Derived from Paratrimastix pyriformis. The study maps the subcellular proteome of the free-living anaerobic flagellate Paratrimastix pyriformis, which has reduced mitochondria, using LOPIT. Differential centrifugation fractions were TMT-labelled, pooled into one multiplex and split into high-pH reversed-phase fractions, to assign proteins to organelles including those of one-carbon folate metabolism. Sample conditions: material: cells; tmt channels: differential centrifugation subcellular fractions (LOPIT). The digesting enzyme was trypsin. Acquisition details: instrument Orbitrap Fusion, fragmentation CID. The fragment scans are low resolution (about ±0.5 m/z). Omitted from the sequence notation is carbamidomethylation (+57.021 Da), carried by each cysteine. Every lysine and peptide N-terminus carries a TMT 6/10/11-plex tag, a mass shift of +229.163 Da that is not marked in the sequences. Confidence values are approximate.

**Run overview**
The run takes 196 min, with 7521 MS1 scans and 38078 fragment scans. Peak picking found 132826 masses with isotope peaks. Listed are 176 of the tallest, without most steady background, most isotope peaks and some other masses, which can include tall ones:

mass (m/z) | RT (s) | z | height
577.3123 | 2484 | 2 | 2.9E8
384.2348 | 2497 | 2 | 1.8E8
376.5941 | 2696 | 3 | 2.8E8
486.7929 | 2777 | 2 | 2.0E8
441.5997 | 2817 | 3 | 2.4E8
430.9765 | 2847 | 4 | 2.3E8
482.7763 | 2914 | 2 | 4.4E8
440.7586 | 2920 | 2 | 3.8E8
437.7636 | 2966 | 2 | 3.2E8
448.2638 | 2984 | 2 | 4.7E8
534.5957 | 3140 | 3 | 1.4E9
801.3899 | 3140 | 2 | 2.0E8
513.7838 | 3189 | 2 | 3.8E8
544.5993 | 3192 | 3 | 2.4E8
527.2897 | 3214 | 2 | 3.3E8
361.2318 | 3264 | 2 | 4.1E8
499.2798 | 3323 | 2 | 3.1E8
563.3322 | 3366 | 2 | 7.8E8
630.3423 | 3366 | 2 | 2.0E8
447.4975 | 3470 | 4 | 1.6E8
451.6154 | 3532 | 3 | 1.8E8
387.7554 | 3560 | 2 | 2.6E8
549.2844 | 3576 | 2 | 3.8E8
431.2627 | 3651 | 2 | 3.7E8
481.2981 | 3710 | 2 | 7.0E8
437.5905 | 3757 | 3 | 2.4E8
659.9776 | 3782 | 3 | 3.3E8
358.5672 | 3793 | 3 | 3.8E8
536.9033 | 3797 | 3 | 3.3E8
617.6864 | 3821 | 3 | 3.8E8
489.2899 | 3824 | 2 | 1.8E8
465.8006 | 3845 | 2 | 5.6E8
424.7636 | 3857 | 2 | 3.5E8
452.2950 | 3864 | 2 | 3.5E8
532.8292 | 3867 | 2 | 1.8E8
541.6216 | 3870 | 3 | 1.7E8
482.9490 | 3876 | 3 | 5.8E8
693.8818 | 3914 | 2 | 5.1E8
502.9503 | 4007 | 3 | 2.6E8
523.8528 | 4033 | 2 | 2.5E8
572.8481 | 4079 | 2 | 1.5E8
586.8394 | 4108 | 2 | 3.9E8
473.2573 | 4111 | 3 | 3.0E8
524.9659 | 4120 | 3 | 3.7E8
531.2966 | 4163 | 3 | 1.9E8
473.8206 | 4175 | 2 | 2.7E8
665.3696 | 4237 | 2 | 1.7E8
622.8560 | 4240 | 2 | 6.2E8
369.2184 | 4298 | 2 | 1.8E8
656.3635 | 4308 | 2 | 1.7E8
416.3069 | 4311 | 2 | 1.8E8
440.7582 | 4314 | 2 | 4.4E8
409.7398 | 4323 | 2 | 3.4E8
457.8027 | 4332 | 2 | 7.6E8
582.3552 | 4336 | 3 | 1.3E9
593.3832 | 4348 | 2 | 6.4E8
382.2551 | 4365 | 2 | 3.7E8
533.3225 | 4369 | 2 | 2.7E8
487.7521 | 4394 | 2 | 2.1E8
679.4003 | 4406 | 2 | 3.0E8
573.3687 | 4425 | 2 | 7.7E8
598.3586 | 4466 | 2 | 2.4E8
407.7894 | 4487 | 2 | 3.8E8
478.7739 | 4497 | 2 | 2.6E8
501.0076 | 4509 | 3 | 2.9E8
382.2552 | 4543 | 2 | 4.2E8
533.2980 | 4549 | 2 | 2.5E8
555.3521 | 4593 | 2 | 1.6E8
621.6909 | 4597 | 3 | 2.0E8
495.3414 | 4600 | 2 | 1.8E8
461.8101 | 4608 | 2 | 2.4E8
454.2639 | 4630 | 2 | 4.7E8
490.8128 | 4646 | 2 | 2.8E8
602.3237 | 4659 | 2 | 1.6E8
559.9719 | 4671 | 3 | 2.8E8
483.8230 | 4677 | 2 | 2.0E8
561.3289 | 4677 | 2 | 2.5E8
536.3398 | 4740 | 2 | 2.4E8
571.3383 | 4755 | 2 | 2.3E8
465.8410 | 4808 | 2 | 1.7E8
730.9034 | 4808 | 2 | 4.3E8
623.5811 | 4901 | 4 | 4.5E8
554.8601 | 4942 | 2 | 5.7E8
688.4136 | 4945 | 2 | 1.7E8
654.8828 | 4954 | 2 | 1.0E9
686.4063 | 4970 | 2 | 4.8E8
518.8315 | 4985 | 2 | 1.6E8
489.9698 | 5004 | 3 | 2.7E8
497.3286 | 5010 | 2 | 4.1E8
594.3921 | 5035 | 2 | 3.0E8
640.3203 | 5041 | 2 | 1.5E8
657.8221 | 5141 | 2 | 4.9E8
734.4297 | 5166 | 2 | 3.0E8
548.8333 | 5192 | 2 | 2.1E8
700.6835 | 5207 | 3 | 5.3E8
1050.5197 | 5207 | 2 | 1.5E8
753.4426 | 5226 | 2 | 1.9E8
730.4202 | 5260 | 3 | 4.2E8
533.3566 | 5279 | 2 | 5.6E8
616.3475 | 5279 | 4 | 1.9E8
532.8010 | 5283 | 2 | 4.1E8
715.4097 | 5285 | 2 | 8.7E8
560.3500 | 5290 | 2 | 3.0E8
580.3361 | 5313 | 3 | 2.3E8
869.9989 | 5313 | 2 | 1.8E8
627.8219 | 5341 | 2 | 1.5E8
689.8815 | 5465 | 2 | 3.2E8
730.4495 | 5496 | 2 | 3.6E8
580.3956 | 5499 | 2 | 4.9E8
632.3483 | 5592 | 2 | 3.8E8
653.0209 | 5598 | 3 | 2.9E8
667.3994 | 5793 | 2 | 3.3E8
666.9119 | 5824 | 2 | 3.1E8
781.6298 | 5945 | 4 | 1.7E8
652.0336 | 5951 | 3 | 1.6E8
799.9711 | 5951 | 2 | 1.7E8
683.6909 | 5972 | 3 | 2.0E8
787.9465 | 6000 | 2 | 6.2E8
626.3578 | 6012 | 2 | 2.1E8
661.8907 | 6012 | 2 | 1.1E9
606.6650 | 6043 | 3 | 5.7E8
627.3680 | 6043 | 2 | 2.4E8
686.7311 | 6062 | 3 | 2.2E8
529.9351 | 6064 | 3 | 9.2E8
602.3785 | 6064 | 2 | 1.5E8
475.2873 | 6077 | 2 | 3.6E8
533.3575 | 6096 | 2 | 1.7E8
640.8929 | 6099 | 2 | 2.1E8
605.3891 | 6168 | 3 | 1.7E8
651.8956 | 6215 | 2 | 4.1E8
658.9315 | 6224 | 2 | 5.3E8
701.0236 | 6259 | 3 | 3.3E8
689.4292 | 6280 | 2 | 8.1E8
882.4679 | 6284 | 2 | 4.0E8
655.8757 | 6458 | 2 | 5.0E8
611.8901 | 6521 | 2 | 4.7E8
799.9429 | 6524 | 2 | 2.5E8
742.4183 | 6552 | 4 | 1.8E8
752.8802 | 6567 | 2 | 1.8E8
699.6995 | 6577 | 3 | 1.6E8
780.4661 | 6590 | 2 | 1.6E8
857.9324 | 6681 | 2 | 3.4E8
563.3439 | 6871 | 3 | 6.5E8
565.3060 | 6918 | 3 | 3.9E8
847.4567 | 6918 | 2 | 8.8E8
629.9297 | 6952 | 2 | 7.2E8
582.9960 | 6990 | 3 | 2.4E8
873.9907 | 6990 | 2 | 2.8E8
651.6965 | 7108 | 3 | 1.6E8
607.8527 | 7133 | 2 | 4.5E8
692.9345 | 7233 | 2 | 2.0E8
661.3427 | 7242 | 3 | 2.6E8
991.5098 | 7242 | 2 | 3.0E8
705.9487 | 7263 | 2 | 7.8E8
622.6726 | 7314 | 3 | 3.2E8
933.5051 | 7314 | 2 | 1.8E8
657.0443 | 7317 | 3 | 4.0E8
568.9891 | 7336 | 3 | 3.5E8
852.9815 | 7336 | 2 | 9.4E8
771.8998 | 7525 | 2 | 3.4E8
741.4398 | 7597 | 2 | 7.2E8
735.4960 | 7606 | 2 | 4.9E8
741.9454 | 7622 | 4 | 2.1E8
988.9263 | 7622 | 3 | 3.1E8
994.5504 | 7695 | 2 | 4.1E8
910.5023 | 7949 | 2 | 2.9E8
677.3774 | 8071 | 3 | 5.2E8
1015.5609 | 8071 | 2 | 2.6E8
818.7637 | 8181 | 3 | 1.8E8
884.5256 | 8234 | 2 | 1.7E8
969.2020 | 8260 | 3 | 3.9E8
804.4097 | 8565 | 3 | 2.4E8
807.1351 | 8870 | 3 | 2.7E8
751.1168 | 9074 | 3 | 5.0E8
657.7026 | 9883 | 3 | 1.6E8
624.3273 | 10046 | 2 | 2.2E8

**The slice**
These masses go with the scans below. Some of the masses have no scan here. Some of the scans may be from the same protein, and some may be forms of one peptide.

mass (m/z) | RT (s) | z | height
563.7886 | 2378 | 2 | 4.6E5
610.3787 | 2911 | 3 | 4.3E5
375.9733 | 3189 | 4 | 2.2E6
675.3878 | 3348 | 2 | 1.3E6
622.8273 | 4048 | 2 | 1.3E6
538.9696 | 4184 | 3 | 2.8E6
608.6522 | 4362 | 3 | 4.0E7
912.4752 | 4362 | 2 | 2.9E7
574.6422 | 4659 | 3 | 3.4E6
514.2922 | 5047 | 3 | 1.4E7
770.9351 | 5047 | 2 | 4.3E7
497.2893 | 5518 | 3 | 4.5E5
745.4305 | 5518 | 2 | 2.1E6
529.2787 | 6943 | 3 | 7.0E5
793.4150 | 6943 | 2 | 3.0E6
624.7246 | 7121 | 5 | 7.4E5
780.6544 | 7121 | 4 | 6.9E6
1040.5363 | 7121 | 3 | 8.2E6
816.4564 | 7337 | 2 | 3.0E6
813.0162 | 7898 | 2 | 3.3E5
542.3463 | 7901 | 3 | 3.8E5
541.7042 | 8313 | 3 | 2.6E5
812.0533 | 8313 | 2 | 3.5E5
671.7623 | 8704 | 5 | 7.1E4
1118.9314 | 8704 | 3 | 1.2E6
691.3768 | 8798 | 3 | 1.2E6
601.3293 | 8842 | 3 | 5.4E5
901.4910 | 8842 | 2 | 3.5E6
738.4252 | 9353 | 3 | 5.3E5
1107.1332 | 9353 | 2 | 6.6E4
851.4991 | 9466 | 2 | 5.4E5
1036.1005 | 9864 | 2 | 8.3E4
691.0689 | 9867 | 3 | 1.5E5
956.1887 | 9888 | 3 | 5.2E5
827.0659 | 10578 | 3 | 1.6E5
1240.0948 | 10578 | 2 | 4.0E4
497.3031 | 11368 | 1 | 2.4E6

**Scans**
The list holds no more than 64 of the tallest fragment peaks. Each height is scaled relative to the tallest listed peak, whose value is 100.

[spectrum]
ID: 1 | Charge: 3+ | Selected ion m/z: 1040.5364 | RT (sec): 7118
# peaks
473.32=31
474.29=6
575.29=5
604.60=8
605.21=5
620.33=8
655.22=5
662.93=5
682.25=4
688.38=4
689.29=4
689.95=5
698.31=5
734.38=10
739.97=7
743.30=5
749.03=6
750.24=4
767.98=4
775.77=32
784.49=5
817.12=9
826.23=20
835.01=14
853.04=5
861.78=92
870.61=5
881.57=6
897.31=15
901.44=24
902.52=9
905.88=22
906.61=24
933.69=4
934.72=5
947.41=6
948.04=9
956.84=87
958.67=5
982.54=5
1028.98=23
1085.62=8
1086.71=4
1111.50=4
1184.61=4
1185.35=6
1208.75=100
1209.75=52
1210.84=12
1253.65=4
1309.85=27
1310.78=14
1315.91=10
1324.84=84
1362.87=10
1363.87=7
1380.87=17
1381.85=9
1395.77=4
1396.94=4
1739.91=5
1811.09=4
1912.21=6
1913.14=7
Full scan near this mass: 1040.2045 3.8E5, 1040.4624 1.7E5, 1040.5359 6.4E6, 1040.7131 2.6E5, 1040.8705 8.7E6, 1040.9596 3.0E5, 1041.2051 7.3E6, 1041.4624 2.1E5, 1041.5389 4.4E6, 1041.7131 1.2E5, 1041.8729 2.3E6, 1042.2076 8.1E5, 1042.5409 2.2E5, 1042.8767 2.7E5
Labelled peaks: 473.32 [y2 +PK], 620.33 [y3 +F], 734.38 [y4 +N], 881.57 [y5 +F], 982.54 [y6 +T], 1208.75 [y8 +PE], 605.21 [y8^2+], 1309.85 [y9 +T], 1380.87 [y10 +A], 575.29 [b3 +EES], 743.30 [b5 +PA], 901.44 [b7 +GT], 1085.62 [b9 +PS], 1253.65 [b11 +PA], 1324.84 [b12 +A], 1395.77 [b13 +A], 749.03 [b14^2+ +T], 784.49 [b15^2+ +A], 835.01 [b16^2+ +T], 1739.91 [b17 +A], 870.61 [b17^2+], 1811.09 [b18 +A], 905.88 [b18^2+], 1912.21 [b19 +T], 956.84 [b19^2+], 1362.87 [y10-H2O], 739.97 [b14-H2O^2+], 775.77 [b15-H2O^2+], 826.23 [b16-H2O^2+], 861.78 [b17-H2O^2+], 897.31 [b18-H2O^2+], 474.29 [y2 13C], 902.52 [b7 13C], 1086.71 [b9 13C], 1209.75 [y8 13C], 1310.78 [y9 13C], 1363.87 [y10-H2O 13C], 1381.85 [y10 13C], 1396.94 [b13 13C], 1913.14 [b19 13C]
Call: EESPAGTPSPAAATATAATPETFNFPK - almost certain

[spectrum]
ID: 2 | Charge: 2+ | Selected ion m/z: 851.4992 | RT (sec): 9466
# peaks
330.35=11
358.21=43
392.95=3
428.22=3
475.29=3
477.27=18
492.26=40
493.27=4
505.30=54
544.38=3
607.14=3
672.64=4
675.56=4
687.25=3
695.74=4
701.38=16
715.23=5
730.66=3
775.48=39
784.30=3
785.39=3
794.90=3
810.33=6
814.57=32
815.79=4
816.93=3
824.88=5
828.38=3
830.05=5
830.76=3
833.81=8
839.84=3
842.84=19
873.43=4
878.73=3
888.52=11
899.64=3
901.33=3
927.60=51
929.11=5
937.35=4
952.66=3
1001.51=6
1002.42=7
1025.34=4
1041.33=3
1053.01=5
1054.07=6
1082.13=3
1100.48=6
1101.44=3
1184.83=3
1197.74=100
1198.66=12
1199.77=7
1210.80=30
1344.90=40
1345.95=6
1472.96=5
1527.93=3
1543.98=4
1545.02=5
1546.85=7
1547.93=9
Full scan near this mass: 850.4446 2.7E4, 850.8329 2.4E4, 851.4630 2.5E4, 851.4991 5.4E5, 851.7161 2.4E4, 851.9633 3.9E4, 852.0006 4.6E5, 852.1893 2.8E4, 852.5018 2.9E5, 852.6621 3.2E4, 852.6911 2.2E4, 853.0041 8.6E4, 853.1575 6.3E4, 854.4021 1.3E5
Labelled peaks: 492.26 [y4], 607.14 [y5 +D], 775.48 [y7 +PA], 888.52 [y8 +I], 1001.51 [y9 +L], 1197.74 [y11 +PV], 1344.90 [y12 +F], 358.21 [b1 +Q], 505.30 [b2 +F], 701.38 [b4 +PV], 814.57 [b5 +L], 927.60 [b6 +I], 1210.80 [b9 +PAD], 1527.93 [b12 +FLG], 475.29 [y4-NH3], 330.35 [a1], 477.27 [a2], 899.64 [a6], 842.84 [prec-H2O^2+], 493.27 [y4 13C], 1198.66 [y11 13C], 1345.95 [y12 13C]
Call: QFPVLIPADFLGR - almost certain

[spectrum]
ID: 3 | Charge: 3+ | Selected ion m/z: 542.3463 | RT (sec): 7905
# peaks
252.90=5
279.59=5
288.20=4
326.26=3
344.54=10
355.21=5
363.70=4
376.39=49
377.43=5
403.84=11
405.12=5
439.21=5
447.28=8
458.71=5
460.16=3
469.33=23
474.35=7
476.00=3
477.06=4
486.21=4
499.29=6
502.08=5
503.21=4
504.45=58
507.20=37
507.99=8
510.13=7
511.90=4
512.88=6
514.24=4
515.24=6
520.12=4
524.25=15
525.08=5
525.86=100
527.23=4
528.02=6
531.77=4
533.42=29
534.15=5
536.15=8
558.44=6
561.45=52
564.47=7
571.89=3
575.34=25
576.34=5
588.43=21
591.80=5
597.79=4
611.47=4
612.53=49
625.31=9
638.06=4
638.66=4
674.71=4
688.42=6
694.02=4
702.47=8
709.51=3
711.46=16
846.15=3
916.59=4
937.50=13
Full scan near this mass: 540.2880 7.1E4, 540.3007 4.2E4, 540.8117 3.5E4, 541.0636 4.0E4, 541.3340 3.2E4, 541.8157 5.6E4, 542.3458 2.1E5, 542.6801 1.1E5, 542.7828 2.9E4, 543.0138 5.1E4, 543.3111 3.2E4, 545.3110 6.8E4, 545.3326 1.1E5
Labelled peaks: 376.39 [y1 +K], 504.45 [y2 +Q], 575.34 [y3 +A], 916.59 [y6 +PML], 507.20 [y7^2+ +P], 612.53 [b4], 709.51 [b5 +P], 403.84 [b6^2+ +P], 469.33 [b7^2+ +M], 525.86 [b8^2+ +L], 561.45 [b9^2+ +A], 625.31 [b10^2+ +Q], 558.44 [y3-NH3], 377.43 [y1 13C], 576.34 [y3 13C]
Call: GLVLPPMLAQK - almost certain

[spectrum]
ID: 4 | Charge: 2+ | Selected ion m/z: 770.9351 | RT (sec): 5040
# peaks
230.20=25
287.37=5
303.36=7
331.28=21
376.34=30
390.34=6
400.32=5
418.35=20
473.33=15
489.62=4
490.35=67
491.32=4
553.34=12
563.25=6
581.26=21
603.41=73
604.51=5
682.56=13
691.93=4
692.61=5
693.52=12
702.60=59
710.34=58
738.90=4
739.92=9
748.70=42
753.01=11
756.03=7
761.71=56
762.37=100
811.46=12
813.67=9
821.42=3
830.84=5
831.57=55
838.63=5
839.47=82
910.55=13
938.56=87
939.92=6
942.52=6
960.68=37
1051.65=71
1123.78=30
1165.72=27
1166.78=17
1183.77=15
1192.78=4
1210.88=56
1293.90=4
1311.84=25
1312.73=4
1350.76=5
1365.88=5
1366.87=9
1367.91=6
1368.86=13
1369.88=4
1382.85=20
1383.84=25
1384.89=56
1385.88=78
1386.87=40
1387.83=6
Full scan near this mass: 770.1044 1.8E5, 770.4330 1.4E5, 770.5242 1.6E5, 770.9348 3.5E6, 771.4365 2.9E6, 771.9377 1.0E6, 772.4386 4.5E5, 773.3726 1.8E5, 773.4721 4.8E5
Labelled peaks: 376.34 [y1 +K], 490.35 [y2 +N], 603.41 [y3 +I], 702.60 [y4 +V], 831.57 [y5 +E], 960.68 [y6 +E], 1123.78 [y7 +Y], 1210.88 [y8 +S], 331.28 [b1 +T], 418.35 [b2 +S], 581.26 [b3 +Y], 710.34 [b4 +E], 839.47 [b5 +E], 938.56 [b6 +V], 1051.65 [b7 +I], 1165.72 [b8 +N], 473.33 [y2-NH3], 813.67 [y5-H2O], 942.52 [y6-H2O], 1192.78 [y8-H2O], 400.32 [b2-H2O], 563.25 [b3-H2O], 692.61 [b4-H2O], 821.42 [b5-H2O], 303.36 [a1], 390.34 [a2], 553.34 [a3], 811.46 [a5], 910.55 [a6], 762.37 [prec-H2O^2+], 491.32 [y2 13C], 604.51 [y3 13C], 1166.78 [b8 13C]
Call: TSYEEVINK - almost certain

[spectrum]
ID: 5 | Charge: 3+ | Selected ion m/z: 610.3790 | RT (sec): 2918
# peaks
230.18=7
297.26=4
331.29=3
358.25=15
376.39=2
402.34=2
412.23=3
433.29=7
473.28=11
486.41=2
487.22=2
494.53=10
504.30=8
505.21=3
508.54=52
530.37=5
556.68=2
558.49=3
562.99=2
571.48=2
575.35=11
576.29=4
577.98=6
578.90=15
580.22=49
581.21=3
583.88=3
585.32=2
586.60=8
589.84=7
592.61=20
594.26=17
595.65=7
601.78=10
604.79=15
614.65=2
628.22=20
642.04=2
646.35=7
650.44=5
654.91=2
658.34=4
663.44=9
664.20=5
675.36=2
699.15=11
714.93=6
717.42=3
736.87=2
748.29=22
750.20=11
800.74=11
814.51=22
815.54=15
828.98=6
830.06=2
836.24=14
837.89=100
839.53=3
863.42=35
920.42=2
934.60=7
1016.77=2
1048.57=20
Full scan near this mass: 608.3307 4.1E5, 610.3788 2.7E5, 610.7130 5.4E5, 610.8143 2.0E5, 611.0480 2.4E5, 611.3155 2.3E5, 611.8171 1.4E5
Labelled peaks: 376.39 [y1 +K], 433.29 [y2 +G], 504.30 [y3 +A], 575.35 [y4 +A], 646.35 [y5 +A], 717.42 [y6 +A], 814.51 [y7 +P], 586.60 [y8^2+ +K], 650.44 [y9^2+ +Q], 750.20 [y11^2+ +AQ], 331.29 [b1 +T], 402.34 [b2 +A], 530.37 [b3 +Q], 658.34 [b4 +Q], 508.54 [b5^2+ +K], 592.61 [b7^2+ +PA], 663.44 [b9^2+ +AA], 699.15 [b10^2+ +A], 358.25 [y1-H2O], 486.41 [y3-H2O], 628.22 [b8^2+ or y5-H2O], 604.79 [prec-H2O^3+], 505.21 [y3 13C], 576.29 [y4 13C], 815.54 [y7 13C]
Call: TAQQKPAAAAGK - almost certain

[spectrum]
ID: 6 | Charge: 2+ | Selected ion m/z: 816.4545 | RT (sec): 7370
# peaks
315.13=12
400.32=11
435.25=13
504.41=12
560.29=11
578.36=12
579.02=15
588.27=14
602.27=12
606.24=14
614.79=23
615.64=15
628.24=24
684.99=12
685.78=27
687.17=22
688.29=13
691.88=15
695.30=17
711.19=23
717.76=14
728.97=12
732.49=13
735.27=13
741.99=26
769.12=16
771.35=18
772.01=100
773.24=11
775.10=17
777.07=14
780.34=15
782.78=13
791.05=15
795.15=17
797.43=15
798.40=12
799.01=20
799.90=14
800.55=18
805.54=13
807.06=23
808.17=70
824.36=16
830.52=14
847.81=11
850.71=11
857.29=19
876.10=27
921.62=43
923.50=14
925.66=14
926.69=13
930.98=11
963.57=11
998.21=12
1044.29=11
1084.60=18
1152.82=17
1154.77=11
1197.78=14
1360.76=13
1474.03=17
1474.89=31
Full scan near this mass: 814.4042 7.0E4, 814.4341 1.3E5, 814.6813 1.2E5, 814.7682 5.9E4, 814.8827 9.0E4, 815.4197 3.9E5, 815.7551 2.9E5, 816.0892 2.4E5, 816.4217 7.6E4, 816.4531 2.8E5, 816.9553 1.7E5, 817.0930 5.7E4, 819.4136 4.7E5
Labelled peaks: 435.25 [y3 +YPR], 711.19 [y5 +YI], 824.36 [y6 +L], 1152.82 [y9 +TNL], 695.30 [b4], 921.62 [b6 +LL], 1084.60 [b7 +Y], 1197.78 [b8 +I], 1360.76 [b9 +Y]
Call: SYTNLLYIYPR - almost certain

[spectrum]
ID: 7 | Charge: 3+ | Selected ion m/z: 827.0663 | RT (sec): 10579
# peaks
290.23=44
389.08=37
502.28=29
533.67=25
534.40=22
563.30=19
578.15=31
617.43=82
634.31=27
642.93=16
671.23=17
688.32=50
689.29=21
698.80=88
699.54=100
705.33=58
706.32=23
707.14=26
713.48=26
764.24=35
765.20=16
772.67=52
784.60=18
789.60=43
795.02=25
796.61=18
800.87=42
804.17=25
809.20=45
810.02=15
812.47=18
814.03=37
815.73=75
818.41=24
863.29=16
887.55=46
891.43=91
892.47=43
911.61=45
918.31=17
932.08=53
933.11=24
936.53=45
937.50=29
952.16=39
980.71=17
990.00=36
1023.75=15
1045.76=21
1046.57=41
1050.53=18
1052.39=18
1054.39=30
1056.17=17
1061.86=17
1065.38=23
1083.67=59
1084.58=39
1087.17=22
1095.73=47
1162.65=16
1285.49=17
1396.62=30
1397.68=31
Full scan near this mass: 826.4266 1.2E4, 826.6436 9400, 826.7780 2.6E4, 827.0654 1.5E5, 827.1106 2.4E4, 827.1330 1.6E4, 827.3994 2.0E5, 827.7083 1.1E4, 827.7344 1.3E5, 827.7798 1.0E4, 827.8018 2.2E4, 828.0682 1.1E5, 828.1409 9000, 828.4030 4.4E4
Labelled peaks: 290.23 [y2 +DR], 389.08 [y3 +V], 502.28 [y4 +I], 617.43 [y5 +D], 688.32 [y6 +A], 936.53 [y8 +TF], 1083.67 [y9 +M[+15.9949]], 713.48 [y12^2+ +DNI], 795.02 [y13^2+ +Y], 563.30 [b3 +EGF], 634.31 [b4 +A], 705.33 [b5 +A], 891.43 [b6 +W], 1054.39 [b7 +Y], 1396.62 [b10 +DNI], 698.80 [b10^2+], 772.67 [b11^2+ +M[+15.9949]], 932.08 [b14^2+ +TFA], 1095.73 [b17^2+ +DIV], 818.41 [y7-NH3], 814.03 [b12-H2O^2+], 980.71 [b15-H2O^2+], 887.55 [b13-H2O^2+ or y14^2+], 689.29 [y6 13C], 706.32 [b5 13C], 892.47 [b6 13C], 937.50 [y8 13C], 1084.58 [y9 13C], 1397.68 [b10 13C]
Call: EGFAAWYDNIM[+15.9949]TFADIVDR - almost certain

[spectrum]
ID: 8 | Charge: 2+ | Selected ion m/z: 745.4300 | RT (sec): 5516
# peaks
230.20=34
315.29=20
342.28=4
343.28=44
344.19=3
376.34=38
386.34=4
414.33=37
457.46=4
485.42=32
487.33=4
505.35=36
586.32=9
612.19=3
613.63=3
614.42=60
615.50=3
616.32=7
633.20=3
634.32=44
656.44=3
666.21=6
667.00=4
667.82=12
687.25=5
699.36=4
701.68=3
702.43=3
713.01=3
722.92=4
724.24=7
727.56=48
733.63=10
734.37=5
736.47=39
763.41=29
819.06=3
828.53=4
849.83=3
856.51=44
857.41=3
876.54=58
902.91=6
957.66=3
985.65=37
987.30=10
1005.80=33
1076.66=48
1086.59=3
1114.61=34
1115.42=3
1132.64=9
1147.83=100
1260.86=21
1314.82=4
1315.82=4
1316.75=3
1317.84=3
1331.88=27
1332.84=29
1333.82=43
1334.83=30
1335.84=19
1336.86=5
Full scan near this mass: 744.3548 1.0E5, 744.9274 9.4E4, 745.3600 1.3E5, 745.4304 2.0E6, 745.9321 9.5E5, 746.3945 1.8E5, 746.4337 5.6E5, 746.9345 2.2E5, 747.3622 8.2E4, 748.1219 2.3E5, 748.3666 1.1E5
Labelled peaks: 376.34 [y1 +K], 505.35 [y2 +E], 634.32 [y3 +E], 763.41 [y4 +E], 876.54 [y5 +L], 1076.66 [y7 +AE], 1147.83 [y8 +A], 343.28 [b1 +I], 414.33 [b2 +A], 485.42 [b3 +A], 614.42 [b4 +E], 727.56 [b5 +L], 856.51 [b6 +E], 985.65 [b7 +E], 1114.61 [b8 +E], 487.33 [y2-H2O], 616.32 [y3-H2O], 315.29 [a1], 386.34 [a2], 457.46 [a3], 828.53 [a6], 957.66 [a7], 1086.59 [a8], 736.47 [prec-H2O^2+], 615.50 [b4 13C], 857.41 [b6 13C], 1115.42 [b8 13C]
Call: IAAELEEEK - almost certain

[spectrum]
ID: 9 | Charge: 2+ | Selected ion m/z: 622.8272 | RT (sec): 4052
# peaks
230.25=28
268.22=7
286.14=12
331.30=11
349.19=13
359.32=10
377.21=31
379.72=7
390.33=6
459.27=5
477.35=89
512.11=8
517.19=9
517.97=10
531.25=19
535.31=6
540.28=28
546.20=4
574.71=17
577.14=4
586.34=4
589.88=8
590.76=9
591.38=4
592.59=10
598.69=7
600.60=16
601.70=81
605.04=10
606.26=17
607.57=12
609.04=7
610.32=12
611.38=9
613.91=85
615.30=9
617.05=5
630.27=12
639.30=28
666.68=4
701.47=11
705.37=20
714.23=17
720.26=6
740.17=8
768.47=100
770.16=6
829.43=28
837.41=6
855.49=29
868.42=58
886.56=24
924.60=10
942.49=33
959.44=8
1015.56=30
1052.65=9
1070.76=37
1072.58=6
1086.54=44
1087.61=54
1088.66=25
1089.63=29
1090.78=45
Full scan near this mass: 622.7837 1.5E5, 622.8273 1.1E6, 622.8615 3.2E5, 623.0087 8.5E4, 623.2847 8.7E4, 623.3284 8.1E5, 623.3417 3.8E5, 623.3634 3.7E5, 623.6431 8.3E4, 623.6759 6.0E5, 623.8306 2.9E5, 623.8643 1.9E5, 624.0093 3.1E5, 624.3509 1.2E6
Labelled peaks: 390.33 [y3 +SQR], 477.35 [y4 +S], 606.26 [y5 +E], 705.37 [y6 +V], 868.42 [y7 +Y], 377.21 [b1 +F], 540.28 [b2 +Y], 639.30 [b3 +V], 768.47 [b4 +E], 855.49 [b5 +S], 942.49 [b6 +S], 286.14 [y2-NH3], 459.27 [y4-H2O], 230.25 [y4-H2O^2+], 837.41 [b5-H2O], 349.19 [a1], 613.91 [prec-H2O^2+]
Call: FYVESSQR - almost certain

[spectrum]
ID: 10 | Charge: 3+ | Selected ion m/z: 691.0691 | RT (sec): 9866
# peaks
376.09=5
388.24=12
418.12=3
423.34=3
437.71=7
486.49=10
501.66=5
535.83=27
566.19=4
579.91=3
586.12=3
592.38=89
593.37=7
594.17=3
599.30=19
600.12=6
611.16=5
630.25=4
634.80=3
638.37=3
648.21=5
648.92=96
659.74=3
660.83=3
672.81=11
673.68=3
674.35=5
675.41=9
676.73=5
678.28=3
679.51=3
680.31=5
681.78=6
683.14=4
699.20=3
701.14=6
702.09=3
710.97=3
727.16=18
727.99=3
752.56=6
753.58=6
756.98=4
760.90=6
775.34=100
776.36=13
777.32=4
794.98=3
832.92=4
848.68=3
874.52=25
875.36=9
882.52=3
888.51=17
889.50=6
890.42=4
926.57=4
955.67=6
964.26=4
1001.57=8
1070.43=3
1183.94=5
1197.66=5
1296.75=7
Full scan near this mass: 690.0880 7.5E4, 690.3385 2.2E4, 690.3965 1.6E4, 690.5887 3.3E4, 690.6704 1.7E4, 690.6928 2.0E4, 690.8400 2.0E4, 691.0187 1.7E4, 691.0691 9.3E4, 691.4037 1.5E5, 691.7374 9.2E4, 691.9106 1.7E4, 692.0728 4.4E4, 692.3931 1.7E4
Compared with scan 2, the neutral mass is about 369.20 Da heavier. The peaks in common include that scan's y7, y8, y9 and y11. Shifted by that mass: that scan's b2 to 874.52 (b6 here), b6 to 1296.75 (b10 here).
Labelled peaks: 678.28 [y6], 775.34 [y7 +P], 388.24 [y7^2+], 888.51 [y8 +I], 1001.57 [y9 +L], 1197.66 [y11 +PV], 672.81 [y12^2+ +F], 874.52 [b6], 486.49 [b7^2+ +P], 535.83 [b8^2+ +V], 592.38 [b9^2+ +L], 1296.75 [b10 +I], 648.92 [b10^2+], 599.30 [b4 or y11^2+], 776.36 [y7 13C], 875.36 [b6 13C], 889.50 [y8 13C]
Call: IQGAQFPVLIPADFLGR - highly likely

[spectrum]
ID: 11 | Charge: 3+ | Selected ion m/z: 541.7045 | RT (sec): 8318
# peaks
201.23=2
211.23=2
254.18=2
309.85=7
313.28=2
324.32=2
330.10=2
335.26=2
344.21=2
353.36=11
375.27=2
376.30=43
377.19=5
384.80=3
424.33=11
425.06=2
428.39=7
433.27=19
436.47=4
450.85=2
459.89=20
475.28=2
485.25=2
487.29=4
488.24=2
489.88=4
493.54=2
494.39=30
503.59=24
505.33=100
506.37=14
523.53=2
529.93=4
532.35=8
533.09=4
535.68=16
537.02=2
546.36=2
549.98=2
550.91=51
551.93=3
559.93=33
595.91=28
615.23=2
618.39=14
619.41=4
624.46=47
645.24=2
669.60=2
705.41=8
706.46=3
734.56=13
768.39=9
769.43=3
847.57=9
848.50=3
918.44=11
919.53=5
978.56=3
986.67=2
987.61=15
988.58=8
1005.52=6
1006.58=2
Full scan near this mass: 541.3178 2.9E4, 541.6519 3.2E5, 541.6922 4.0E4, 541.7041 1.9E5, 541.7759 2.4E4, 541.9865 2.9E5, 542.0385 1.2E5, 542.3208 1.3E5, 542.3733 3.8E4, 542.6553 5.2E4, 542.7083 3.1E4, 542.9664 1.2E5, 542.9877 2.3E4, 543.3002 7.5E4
Labelled peaks: 376.30 [y1 +K], 433.27 [y2 +G], 532.35 [y3 +V], 428.39 [y6^2+ +PIL], 768.39 [b5], 384.80 [b5^2+], 978.56 [b7 +PI], 489.88 [b7^2+], 546.36 [b8^2+ +L], 595.91 [b9^2+ +V], 624.46 [b10^2+ +G], 847.57 [b6-H2O], 424.33 [b6-H2O^2+], 535.68 [prec-H2O^3+], 377.19 [y1 13C], 769.43 [b5 13C], 848.50 [b6-H2O 13C]
Call: QVVIVPILVGK - almost certain

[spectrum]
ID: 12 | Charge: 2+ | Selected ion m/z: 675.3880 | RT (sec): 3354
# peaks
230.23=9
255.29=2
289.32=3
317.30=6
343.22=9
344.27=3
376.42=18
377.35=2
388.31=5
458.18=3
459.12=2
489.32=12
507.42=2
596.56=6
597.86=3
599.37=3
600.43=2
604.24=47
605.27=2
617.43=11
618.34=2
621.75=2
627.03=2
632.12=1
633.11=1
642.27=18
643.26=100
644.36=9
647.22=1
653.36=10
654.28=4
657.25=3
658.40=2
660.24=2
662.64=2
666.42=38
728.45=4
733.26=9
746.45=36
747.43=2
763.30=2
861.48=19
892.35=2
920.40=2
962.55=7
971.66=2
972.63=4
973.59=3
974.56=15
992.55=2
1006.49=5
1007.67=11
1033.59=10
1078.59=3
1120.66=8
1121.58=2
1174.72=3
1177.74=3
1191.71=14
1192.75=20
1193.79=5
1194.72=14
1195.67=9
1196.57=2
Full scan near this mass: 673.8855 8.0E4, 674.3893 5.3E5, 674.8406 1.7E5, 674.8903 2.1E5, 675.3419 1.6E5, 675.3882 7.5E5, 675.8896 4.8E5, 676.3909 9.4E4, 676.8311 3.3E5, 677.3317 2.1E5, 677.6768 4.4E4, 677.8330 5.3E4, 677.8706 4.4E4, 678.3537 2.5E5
Labelled peaks: 376.42 [y1 +K], 617.43 [y3 +QI], 746.45 [y4 +E], 861.48 [y5 +D], 962.55 [y6 +T], 1033.59 [y7 +A], 317.30 [b1 +S], 388.31 [b2 +A], 604.24 [b4 +TD], 733.26 [b5 +E], 974.56 [b7 +QI], 599.37 [y3-H2O], 728.45 [y4-H2O], 289.32 [a1], 489.32 [b3 or y2], 666.42 [prec-H2O^2+], 377.35 [y1 13C], 605.27 [b4 13C], 618.34 [y3 13C], 747.43 [y4 13C]
Call: SATDEQIK - almost certain

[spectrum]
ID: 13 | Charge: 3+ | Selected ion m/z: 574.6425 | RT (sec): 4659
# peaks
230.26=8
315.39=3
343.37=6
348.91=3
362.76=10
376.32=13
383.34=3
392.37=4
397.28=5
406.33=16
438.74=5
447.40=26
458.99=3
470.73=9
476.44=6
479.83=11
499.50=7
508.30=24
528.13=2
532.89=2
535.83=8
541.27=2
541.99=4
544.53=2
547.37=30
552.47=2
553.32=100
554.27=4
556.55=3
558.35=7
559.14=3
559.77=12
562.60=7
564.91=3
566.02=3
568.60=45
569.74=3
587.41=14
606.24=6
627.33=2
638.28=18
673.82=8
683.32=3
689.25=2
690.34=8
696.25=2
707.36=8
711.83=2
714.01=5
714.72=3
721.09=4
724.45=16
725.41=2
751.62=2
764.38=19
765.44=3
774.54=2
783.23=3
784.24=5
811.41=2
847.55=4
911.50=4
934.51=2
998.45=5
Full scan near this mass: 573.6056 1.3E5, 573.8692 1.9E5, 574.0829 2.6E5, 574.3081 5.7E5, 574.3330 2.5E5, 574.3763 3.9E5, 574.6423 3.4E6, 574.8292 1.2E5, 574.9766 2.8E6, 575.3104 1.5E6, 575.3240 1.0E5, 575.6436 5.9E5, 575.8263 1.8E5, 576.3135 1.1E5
Labelled peaks: 376.32 [y1 +K], 447.40 [y2 +A], 707.36 [y4 +ME], 764.38 [y5 +G], 911.50 [y6 +M[+15.9949]], 998.45 [y7 +S], 343.37 [b1 +I], 587.41 [b3 +PF], 724.45 [b4 +H], 362.76 [b4^2+], 811.41 [b5 +S], 406.33 [b5^2+], 479.83 [b6^2+ +M[+15.9949]], 508.30 [b7^2+ +G], 638.28 [b9^2+ +ME], 673.82 [b10^2+ +A], 558.35 [y3-H2O], 470.73 [b6-H2O^2+], 315.39 [a1], 559.77 [y8-NH3^2+ or y8-H2O^2+], 725.41 [b4 13C], 765.44 [y5 13C]
Call: IPFHSM[+15.9949]GMEAK - almost certain

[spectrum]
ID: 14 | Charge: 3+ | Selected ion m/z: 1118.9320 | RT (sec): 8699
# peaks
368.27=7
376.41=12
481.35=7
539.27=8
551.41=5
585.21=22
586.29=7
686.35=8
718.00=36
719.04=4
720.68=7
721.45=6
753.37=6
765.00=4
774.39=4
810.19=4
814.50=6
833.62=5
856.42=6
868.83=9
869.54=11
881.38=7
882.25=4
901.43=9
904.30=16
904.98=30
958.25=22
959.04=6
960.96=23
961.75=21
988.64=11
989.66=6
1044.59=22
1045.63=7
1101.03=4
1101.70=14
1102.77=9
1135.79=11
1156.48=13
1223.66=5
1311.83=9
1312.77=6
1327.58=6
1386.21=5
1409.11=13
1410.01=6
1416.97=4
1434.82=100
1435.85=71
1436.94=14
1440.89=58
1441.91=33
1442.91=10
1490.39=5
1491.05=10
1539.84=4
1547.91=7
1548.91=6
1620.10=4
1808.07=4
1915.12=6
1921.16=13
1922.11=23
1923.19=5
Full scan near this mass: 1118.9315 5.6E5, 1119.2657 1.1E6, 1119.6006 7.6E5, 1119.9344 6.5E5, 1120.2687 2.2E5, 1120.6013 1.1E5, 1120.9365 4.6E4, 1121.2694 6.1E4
Labelled peaks: 376.41 [y1 +K], 539.27 [y2 +Y], 686.35 [y3 +F], 814.50 [y4 +Q], 988.64 [y6 +SS], 1135.79 [y7 +F], 1434.82 [y10 +PTT], 718.00 [y10^2+], 1547.91 [y11 +I], 810.19 [y12^2+ +A], 1915.12 [y16], 958.25 [y16^2+], 1156.48 [y20^2+], 1044.59 [b7], 1101.70 [b8 +G], 551.41 [b8^2+], 1311.83 [b10 +PL], 1440.89 [b11 +E], 833.62 [b14^2+ +PAG], 868.83 [b15^2+ +A], 1808.07 [b16 +A], 1921.16 [b17 +I], 960.96 [b17^2+], 1409.11 [b25^2+], 1490.39 [b26^2+ +Y], 1416.97 [y10-H2O], 901.43 [y5 or y15-NH3^2+], 989.66 [y6 13C], 1045.63 [b7 13C], 1102.77 [b8 13C], 1312.77 [b10 13C], 1435.85 [y10 13C], 1441.91 [b11 13C], 1548.91 [y11 13C]
Call: NLQPAQYGPLEPAGAAIPTTFSSQFYK - almost certain

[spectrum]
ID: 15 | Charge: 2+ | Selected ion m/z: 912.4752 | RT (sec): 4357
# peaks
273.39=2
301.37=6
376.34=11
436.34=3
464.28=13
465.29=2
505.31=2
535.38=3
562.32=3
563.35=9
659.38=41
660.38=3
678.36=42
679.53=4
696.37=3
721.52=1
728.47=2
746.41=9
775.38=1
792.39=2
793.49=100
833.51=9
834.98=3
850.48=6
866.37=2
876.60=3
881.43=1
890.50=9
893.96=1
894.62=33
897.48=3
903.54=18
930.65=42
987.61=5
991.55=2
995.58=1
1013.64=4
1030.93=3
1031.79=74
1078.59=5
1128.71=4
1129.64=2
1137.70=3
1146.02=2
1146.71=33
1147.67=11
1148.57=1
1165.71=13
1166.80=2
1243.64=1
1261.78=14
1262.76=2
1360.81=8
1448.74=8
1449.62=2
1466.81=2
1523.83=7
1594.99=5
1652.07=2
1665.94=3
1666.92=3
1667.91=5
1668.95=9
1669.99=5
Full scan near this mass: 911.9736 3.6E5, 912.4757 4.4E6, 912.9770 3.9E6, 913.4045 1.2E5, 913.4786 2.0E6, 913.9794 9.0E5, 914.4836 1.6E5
Labelled peaks: 376.34 [y1 +K], 505.31 [y2 +E], 562.32 [y3 +G], 659.38 [y4 +P], 746.41 [y5 +S], 833.51 [y6 +S], 930.65 [y7 +P], 1031.79 [y8 +T], 1146.71 [y9 +D], 1261.78 [y10 +D], 1360.81 [y11 +V], 1523.83 [y12 +Y], 301.37 [b1 +A], 464.28 [b2 +Y], 563.35 [b3 +V], 678.36 [b4 +D], 793.49 [b5 +D], 894.62 [b6 +T], 991.55 [b7 +P], 1078.59 [b8 +S], 1165.71 [b9 +S], 1448.74 [b12 +PGE], 1013.64 [y8-H2O], 1128.71 [y9-H2O], 876.60 [b6-H2O], 436.34 [a2], 535.38 [a3], 1137.70 [a9], 903.54 [prec-H2O^2+], 465.29 [b2 13C], 679.53 [b4 13C], 1166.80 [b9 13C], 1449.62 [b12 13C]
Call: AYVDDTPSSPGEK - almost certain

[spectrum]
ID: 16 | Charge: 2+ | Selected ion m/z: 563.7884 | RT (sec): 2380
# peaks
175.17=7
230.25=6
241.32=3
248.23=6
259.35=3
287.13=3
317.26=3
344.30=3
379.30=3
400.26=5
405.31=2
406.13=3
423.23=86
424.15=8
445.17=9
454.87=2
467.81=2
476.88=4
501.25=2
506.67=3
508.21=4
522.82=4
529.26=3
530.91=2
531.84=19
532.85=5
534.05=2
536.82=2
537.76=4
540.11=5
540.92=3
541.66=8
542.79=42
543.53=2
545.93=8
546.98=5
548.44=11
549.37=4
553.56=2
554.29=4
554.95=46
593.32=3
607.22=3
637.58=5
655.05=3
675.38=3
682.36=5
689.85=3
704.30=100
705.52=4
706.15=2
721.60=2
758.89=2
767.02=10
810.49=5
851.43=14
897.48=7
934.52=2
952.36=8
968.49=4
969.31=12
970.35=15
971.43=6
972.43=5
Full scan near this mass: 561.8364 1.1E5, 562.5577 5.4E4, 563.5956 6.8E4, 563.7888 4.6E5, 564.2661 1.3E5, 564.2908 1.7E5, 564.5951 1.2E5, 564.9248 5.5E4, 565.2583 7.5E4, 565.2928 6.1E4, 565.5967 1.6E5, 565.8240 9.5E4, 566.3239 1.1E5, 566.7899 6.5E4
Labelled peaks: none
Call: no peptide assigned

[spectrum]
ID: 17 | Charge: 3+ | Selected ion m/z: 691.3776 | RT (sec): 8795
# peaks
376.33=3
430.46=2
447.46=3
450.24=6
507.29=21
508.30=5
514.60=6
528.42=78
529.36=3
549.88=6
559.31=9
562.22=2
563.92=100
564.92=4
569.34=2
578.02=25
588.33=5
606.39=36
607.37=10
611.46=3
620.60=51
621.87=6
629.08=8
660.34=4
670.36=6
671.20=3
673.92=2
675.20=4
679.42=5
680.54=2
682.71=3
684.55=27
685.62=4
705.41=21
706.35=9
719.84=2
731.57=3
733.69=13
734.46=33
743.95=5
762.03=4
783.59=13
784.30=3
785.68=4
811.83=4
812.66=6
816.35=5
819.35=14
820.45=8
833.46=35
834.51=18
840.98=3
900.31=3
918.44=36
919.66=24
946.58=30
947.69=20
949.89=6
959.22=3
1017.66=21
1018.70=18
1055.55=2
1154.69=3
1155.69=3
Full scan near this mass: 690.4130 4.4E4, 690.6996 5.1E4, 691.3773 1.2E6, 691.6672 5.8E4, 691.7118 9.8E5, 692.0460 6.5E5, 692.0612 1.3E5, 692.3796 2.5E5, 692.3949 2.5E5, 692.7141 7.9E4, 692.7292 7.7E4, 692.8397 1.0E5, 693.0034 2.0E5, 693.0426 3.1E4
Labelled peaks: 450.24 [y4], 507.29 [y5 +G], 606.39 [y6 +V], 705.41 [y7 +V], 833.46 [y8 +Q], 946.58 [y9 +I], 1017.66 [y10 +A], 1154.69 [y11 +H], 578.02 [y11^2+], 559.31 [b3 +TVE], 819.35 [b5 +EM], 918.44 [b6 +V], 1055.55 [b7 +H], 528.42 [b7^2+], 563.92 [b8^2+ +A], 620.60 [b9^2+ +I], 684.55 [b10^2+ +Q], 733.69 [b11^2+ +V], 783.59 [b12^2+ +V], 588.33 [y6-H2O], 670.36 [b4-H2O], 508.30 [y5 13C], 607.37 [y6 13C], 671.20 [b4-H2O 13C], 706.35 [y7 13C], 820.45 [b5 13C], 834.51 [y8 13C], 947.69 [y9 13C]
Call: TVEEMVHAIQVVGGFAR - almost certain

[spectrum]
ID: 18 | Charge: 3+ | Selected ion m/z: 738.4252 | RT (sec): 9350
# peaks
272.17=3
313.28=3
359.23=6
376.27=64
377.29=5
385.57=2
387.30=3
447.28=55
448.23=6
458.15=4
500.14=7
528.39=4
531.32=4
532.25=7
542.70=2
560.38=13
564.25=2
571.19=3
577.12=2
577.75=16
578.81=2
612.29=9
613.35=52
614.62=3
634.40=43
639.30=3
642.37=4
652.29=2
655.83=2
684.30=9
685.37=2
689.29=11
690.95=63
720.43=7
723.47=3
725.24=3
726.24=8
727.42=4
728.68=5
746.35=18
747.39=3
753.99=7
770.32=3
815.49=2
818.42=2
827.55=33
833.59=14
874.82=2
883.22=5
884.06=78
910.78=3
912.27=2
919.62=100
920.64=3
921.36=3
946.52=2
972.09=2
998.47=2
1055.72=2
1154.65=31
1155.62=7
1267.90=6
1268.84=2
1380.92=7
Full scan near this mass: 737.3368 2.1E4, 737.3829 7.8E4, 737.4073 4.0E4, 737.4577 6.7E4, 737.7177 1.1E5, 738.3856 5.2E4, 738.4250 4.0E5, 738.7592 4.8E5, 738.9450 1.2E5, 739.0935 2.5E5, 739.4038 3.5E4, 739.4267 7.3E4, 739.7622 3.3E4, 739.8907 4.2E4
Labelled peaks: 376.27 [y1 +K], 447.28 [y2 +A], 560.38 [y3 +L], 689.29 [y4 +E], 746.35 [y5 +G], 833.59 [y6 +S], 946.52 [y7 +L], 642.37 [b3 +EPW], 770.32 [b5 +GA], 998.47 [b7 +ID], 1055.72 [b8 +G], 528.39 [b8^2+], 1154.65 [b9 +V], 577.75 [b9^2+], 634.40 [b10^2+ +L], 1380.92 [b11 +L], 690.95 [b11^2+], 827.55 [b14^2+ +SGE], 884.06 [b15^2+ +L], 919.62 [b16^2+ +A], 815.49 [y6-H2O], 377.29 [y1 13C], 448.23 [y2 13C], 747.39 [y5 13C], 1155.62 [b9 13C]
Call: EPWGAIDGVLLSGELAK - almost certain

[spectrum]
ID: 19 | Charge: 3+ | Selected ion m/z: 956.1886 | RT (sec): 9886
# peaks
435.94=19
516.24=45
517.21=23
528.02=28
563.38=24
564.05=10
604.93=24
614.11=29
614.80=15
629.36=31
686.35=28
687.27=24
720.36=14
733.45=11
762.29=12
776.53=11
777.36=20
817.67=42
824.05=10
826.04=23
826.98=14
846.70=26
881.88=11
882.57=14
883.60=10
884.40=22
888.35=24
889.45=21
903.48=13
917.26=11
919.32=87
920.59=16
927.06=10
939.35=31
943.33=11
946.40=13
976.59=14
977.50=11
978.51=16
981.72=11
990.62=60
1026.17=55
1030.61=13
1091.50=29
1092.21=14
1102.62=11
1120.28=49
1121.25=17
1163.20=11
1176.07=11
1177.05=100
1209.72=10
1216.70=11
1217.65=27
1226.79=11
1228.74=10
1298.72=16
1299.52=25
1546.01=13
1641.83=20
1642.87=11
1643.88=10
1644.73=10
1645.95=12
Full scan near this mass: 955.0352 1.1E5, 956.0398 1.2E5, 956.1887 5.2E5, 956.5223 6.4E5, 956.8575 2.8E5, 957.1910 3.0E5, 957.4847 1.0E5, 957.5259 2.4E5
Labelled peaks: 516.24 [y4], 629.36 [y5 +L], 686.35 [y6 +G], 888.35 [y8 +AM], 1030.61 [y10 +AA], 733.45 [b4], 435.94 [b5^2+ +H], 528.02 [b7^2+ +LA], 563.38 [b8^2+ +A], 1226.79 [b9 +T], 614.11 [b9^2+], 776.53 [b12^2+ +PDL], 826.04 [b13^2+ +V], 919.32 [b15^2+ +DA], 1091.50 [b19^2+], 1176.07 [b21^2+ +GL]
Call: VQLYHLAATPDLVDAAAAMGLPFPR - almost certain

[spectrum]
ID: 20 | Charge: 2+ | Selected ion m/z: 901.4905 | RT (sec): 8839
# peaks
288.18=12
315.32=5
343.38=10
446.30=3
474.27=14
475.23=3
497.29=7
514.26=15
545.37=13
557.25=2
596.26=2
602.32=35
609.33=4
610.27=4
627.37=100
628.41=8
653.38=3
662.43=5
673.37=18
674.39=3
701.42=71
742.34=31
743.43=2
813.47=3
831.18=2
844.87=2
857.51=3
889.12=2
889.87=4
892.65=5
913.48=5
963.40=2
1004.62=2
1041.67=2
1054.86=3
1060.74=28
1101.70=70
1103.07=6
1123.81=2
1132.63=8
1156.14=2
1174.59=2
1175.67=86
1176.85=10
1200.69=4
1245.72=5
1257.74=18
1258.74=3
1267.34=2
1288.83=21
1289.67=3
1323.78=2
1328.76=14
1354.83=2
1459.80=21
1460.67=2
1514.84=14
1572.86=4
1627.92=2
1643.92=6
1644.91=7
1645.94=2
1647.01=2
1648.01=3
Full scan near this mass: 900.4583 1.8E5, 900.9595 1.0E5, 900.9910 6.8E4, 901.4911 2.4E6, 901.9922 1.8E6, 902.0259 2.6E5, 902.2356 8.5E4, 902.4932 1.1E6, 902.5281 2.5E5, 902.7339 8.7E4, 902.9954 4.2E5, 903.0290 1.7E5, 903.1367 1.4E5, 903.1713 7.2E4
Labelled peaks: 288.18 [y2 +LR], 514.26 [y4 +PE], 627.37 [y5 +I], 742.34 [y6 +D], 857.51 [y7 +D], 1004.62 [y8 +F], 1101.70 [y9 +P], 1200.69 [y10 +V], 1257.74 [y11 +G], 1328.76 [y12 +A], 1459.80 [y13 +M], 343.38 [b1 +L], 474.27 [b2 +M], 545.37 [b3 +A], 602.32 [b4 +G], 701.42 [b5 +V], 1060.74 [b8 +PFD], 1175.67 [b9 +D], 1288.83 [b10 +I], 1514.84 [b12 +PE], 1627.92 [b13 +L], 497.29 [y4-NH3], 609.33 [y5-H2O], 610.27 [y5-NH3], 315.32 [a1], 446.30 [a2], 673.37 [a5], 892.65 [prec-H2O^2+], 475.23 [b2 13C], 628.41 [y5 13C], 743.43 [y6 13C], 1176.85 [b9 13C], 1258.74 [y11 13C], 1289.67 [b10 13C], 1460.67 [y13 13C]
Call: LMAGVPFDDIPELR - almost certain

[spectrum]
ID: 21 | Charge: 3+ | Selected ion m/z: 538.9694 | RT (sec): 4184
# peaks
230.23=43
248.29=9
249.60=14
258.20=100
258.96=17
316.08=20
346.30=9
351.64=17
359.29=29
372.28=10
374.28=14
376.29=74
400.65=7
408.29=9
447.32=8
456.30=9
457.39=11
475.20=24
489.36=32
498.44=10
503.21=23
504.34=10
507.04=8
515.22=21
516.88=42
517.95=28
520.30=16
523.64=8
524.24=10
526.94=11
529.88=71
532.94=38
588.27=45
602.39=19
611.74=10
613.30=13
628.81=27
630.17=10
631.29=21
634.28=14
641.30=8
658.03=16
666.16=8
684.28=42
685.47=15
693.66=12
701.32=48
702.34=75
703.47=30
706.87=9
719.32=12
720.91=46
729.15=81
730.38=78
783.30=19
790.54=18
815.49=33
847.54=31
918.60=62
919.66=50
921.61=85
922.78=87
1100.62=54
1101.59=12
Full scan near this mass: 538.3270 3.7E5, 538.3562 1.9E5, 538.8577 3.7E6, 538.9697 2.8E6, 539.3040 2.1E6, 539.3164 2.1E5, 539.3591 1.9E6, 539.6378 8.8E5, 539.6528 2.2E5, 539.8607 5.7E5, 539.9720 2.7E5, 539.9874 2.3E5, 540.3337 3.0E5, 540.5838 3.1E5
Labelled peaks: 359.29 [y3 +PSR], 515.22 [y4 +R], 258.20 [y4^2+], 630.17 [y5 +D], 701.32 [y6 +A], 400.65 [y7^2+ +V], 457.39 [y8^2+ +L], 658.03 [y12^2+], 372.28 [b2 +AA], 503.21 [b3 +M], 631.29 [b4 +Q], 702.34 [b5 +A], 815.49 [b6 +L], 408.29 [b6^2+], 1100.62 [b9 +VAD], 628.81 [b10^2+ +R], 720.91 [b12^2+ +PS], 351.64 [y6^2+ or b5^2+], 532.94 [prec-H2O^3+], 504.34 [b3 13C], 703.47 [b5 13C], 1101.59 [b9 13C]
Call: AAMQALVADRPSR - almost certain

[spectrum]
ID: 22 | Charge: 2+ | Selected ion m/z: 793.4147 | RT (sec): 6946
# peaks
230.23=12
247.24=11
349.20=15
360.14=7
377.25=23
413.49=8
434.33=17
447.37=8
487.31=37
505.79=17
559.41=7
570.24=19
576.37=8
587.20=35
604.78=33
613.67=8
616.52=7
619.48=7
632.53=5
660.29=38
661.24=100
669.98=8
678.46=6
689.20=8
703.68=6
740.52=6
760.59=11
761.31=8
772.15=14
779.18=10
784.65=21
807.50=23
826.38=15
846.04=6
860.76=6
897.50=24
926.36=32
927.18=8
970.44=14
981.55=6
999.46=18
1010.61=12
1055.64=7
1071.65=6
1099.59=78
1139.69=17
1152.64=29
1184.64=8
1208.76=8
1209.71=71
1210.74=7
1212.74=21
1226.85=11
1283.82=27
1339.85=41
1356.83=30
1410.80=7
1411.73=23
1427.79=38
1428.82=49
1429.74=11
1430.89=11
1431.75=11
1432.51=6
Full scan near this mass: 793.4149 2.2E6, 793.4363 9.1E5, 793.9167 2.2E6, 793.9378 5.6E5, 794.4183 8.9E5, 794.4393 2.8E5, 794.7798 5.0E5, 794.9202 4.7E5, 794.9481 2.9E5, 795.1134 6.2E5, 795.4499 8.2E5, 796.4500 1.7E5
Labelled peaks: 487.31 [y4], 616.52 [y5 +E], 926.36 [y7 +FY], 1055.64 [y8 +E], 1152.64 [y9 +P], 1209.71 [y10 +G], 377.25 [b1 +F], 434.33 [b2 +G], 660.29 [b4 +PE], 807.50 [b5 +F], 970.44 [b6 +Y], 1099.59 [b7 +E], 1212.74 [b8 +I], 1283.82 [b9 +A], 1411.73 [b10 +Q], 761.31 [y6-H2O], 349.20 [a1], 632.53 [a4], 1071.65 [a7], 1184.64 [a8], 784.65 [prec-H2O^2+], 927.18 [y7 13C], 1210.74 [y10 13C]
Call: FGPEFYEIAQR - almost certain

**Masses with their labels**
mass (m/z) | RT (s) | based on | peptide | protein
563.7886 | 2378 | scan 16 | unassigned | -
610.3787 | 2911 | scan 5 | TAQQKPAAAAGK | proline--tRNA ligase (A0ABQ8UBN1)
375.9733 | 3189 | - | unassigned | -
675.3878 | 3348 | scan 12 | SATDEQIK | DOCK family protein (A0ABQ8UEL1)
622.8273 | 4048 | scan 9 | FYVESSQR | Phospholipase B-like (A0ABQ8UTF2)
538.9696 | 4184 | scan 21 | AAMQALVADRPSR | DOCK family protein (A0ABQ8UEL1)
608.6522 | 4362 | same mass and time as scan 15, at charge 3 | AYVDDTPSSPGEK | proline--tRNA ligase (A0ABQ8UBN1)
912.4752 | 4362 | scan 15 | AYVDDTPSSPGEK | proline--tRNA ligase (A0ABQ8UBN1)
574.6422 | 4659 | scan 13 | IPFHSM[+15.9949]GMEAK | proline--tRNA ligase (A0ABQ8UBN1)
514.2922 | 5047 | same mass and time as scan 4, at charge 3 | TSYEEVINK | proline--tRNA ligase (A0ABQ8UBN1)
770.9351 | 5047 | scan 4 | TSYEEVINK | proline--tRNA ligase (A0ABQ8UBN1)
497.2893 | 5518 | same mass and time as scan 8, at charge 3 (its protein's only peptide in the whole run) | IAAELEEEK | RING-type domain-containing protein (A0ABQ8UXV0) (rests on one peptide)
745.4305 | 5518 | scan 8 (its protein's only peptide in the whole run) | IAAELEEEK | RING-type domain-containing protein (A0ABQ8UXV0) (rests on one peptide)
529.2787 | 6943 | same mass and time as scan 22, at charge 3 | FGPEFYEIAQR | DOCK family protein (A0ABQ8UEL1)
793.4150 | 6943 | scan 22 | FGPEFYEIAQR | DOCK family protein (A0ABQ8UEL1)
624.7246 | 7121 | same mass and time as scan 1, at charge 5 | EESPAGTPSPAAATATAATPETFNFPK | proline--tRNA ligase (A0ABQ8UBN1)
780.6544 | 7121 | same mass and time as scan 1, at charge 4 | EESPAGTPSPAAATATAATPETFNFPK | proline--tRNA ligase (A0ABQ8UBN1)
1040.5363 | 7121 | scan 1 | EESPAGTPSPAAATATAATPETFNFPK | proline--tRNA ligase (A0ABQ8UBN1)
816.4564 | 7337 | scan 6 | SYTNLLYIYPR | DOCK family protein (A0ABQ8UEL1)
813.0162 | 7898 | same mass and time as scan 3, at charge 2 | GLVLPPMLAQK | proline--tRNA ligase (A0ABQ8UBN1)
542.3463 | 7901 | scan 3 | GLVLPPMLAQK | proline--tRNA ligase (A0ABQ8UBN1)
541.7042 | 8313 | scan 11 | QVVIVPILVGK | proline--tRNA ligase (A0ABQ8UBN1)
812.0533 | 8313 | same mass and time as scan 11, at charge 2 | QVVIVPILVGK | proline--tRNA ligase (A0ABQ8UBN1)
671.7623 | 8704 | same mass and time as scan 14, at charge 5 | NLQPAQYGPLEPAGAAIPTTFSSQFYK | Uncharacterized protein (A0ABQ8UB27)
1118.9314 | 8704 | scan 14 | NLQPAQYGPLEPAGAAIPTTFSSQFYK | Uncharacterized protein (A0ABQ8UB27)
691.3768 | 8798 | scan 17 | TVEEMVHAIQVVGGFAR | proline--tRNA ligase (A0ABQ8UBN1)
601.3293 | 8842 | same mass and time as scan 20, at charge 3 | LMAGVPFDDIPELR | Uncharacterized protein (A0ABQ8UB27)
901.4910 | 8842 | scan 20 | LMAGVPFDDIPELR | Uncharacterized protein (A0ABQ8UB27)
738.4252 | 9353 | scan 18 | EPWGAIDGVLLSGELAK | Phospholipase B-like (A0ABQ8UTF2)
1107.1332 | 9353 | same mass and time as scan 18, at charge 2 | EPWGAIDGVLLSGELAK | Phospholipase B-like (A0ABQ8UTF2)
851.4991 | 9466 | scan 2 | QFPVLIPADFLGR | proline--tRNA ligase (A0ABQ8UBN1)
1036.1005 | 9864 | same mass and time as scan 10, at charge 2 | IQGAQFPVLIPADFLGR | proline--tRNA ligase (A0ABQ8UBN1)
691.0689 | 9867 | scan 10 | IQGAQFPVLIPADFLGR | proline--tRNA ligase (A0ABQ8UBN1)
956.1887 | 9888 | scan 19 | VQLYHLAATPDLVDAAAAMGLPFPR | Phospholipase B-like (A0ABQ8UTF2)
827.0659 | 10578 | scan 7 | EGFAAWYDNIM[+15.9949]TFADIVDR | proline--tRNA ligase (A0ABQ8UBN1)
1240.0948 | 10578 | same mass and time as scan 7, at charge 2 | EGFAAWYDNIM[+15.9949]TFADIVDR | proline--tRNA ligase (A0ABQ8UBN1)
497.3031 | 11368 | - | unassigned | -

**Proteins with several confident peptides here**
- Scans 1, 2, 3, 4, 5, 7, 10, 11, 13, 15 and 17: 11 peptides of proline--tRNA ligase (PAPYR_8004, A0ABQ8UBN1). These scans cover residues 54-92, 95-113, 147-163, 363-384, 386-394, 409-421 and 496-523 of its 570 residues.
- Scans 6, 12, 21 and 22: 4 peptides of DOCK family protein (PAPYR_8545, A0ABQ8UEL1). These scans cover residues 150-160, 370-390 and 830-840 of its 1023 residues.
- Scans 9, 18 and 19: 3 peptides of Phospholipase B-like (PAPYR_3285, A0ABQ8UTF2). These scans cover residues 119-126, 233-257 and 540-556 of its 610 residues.
- Scans 14 and 20: 2 peptides of Uncharacterized protein (PAPYR_8241, A0ABQ8UB27). These scans cover residues 245-258 and 317-343 of its 389 residues.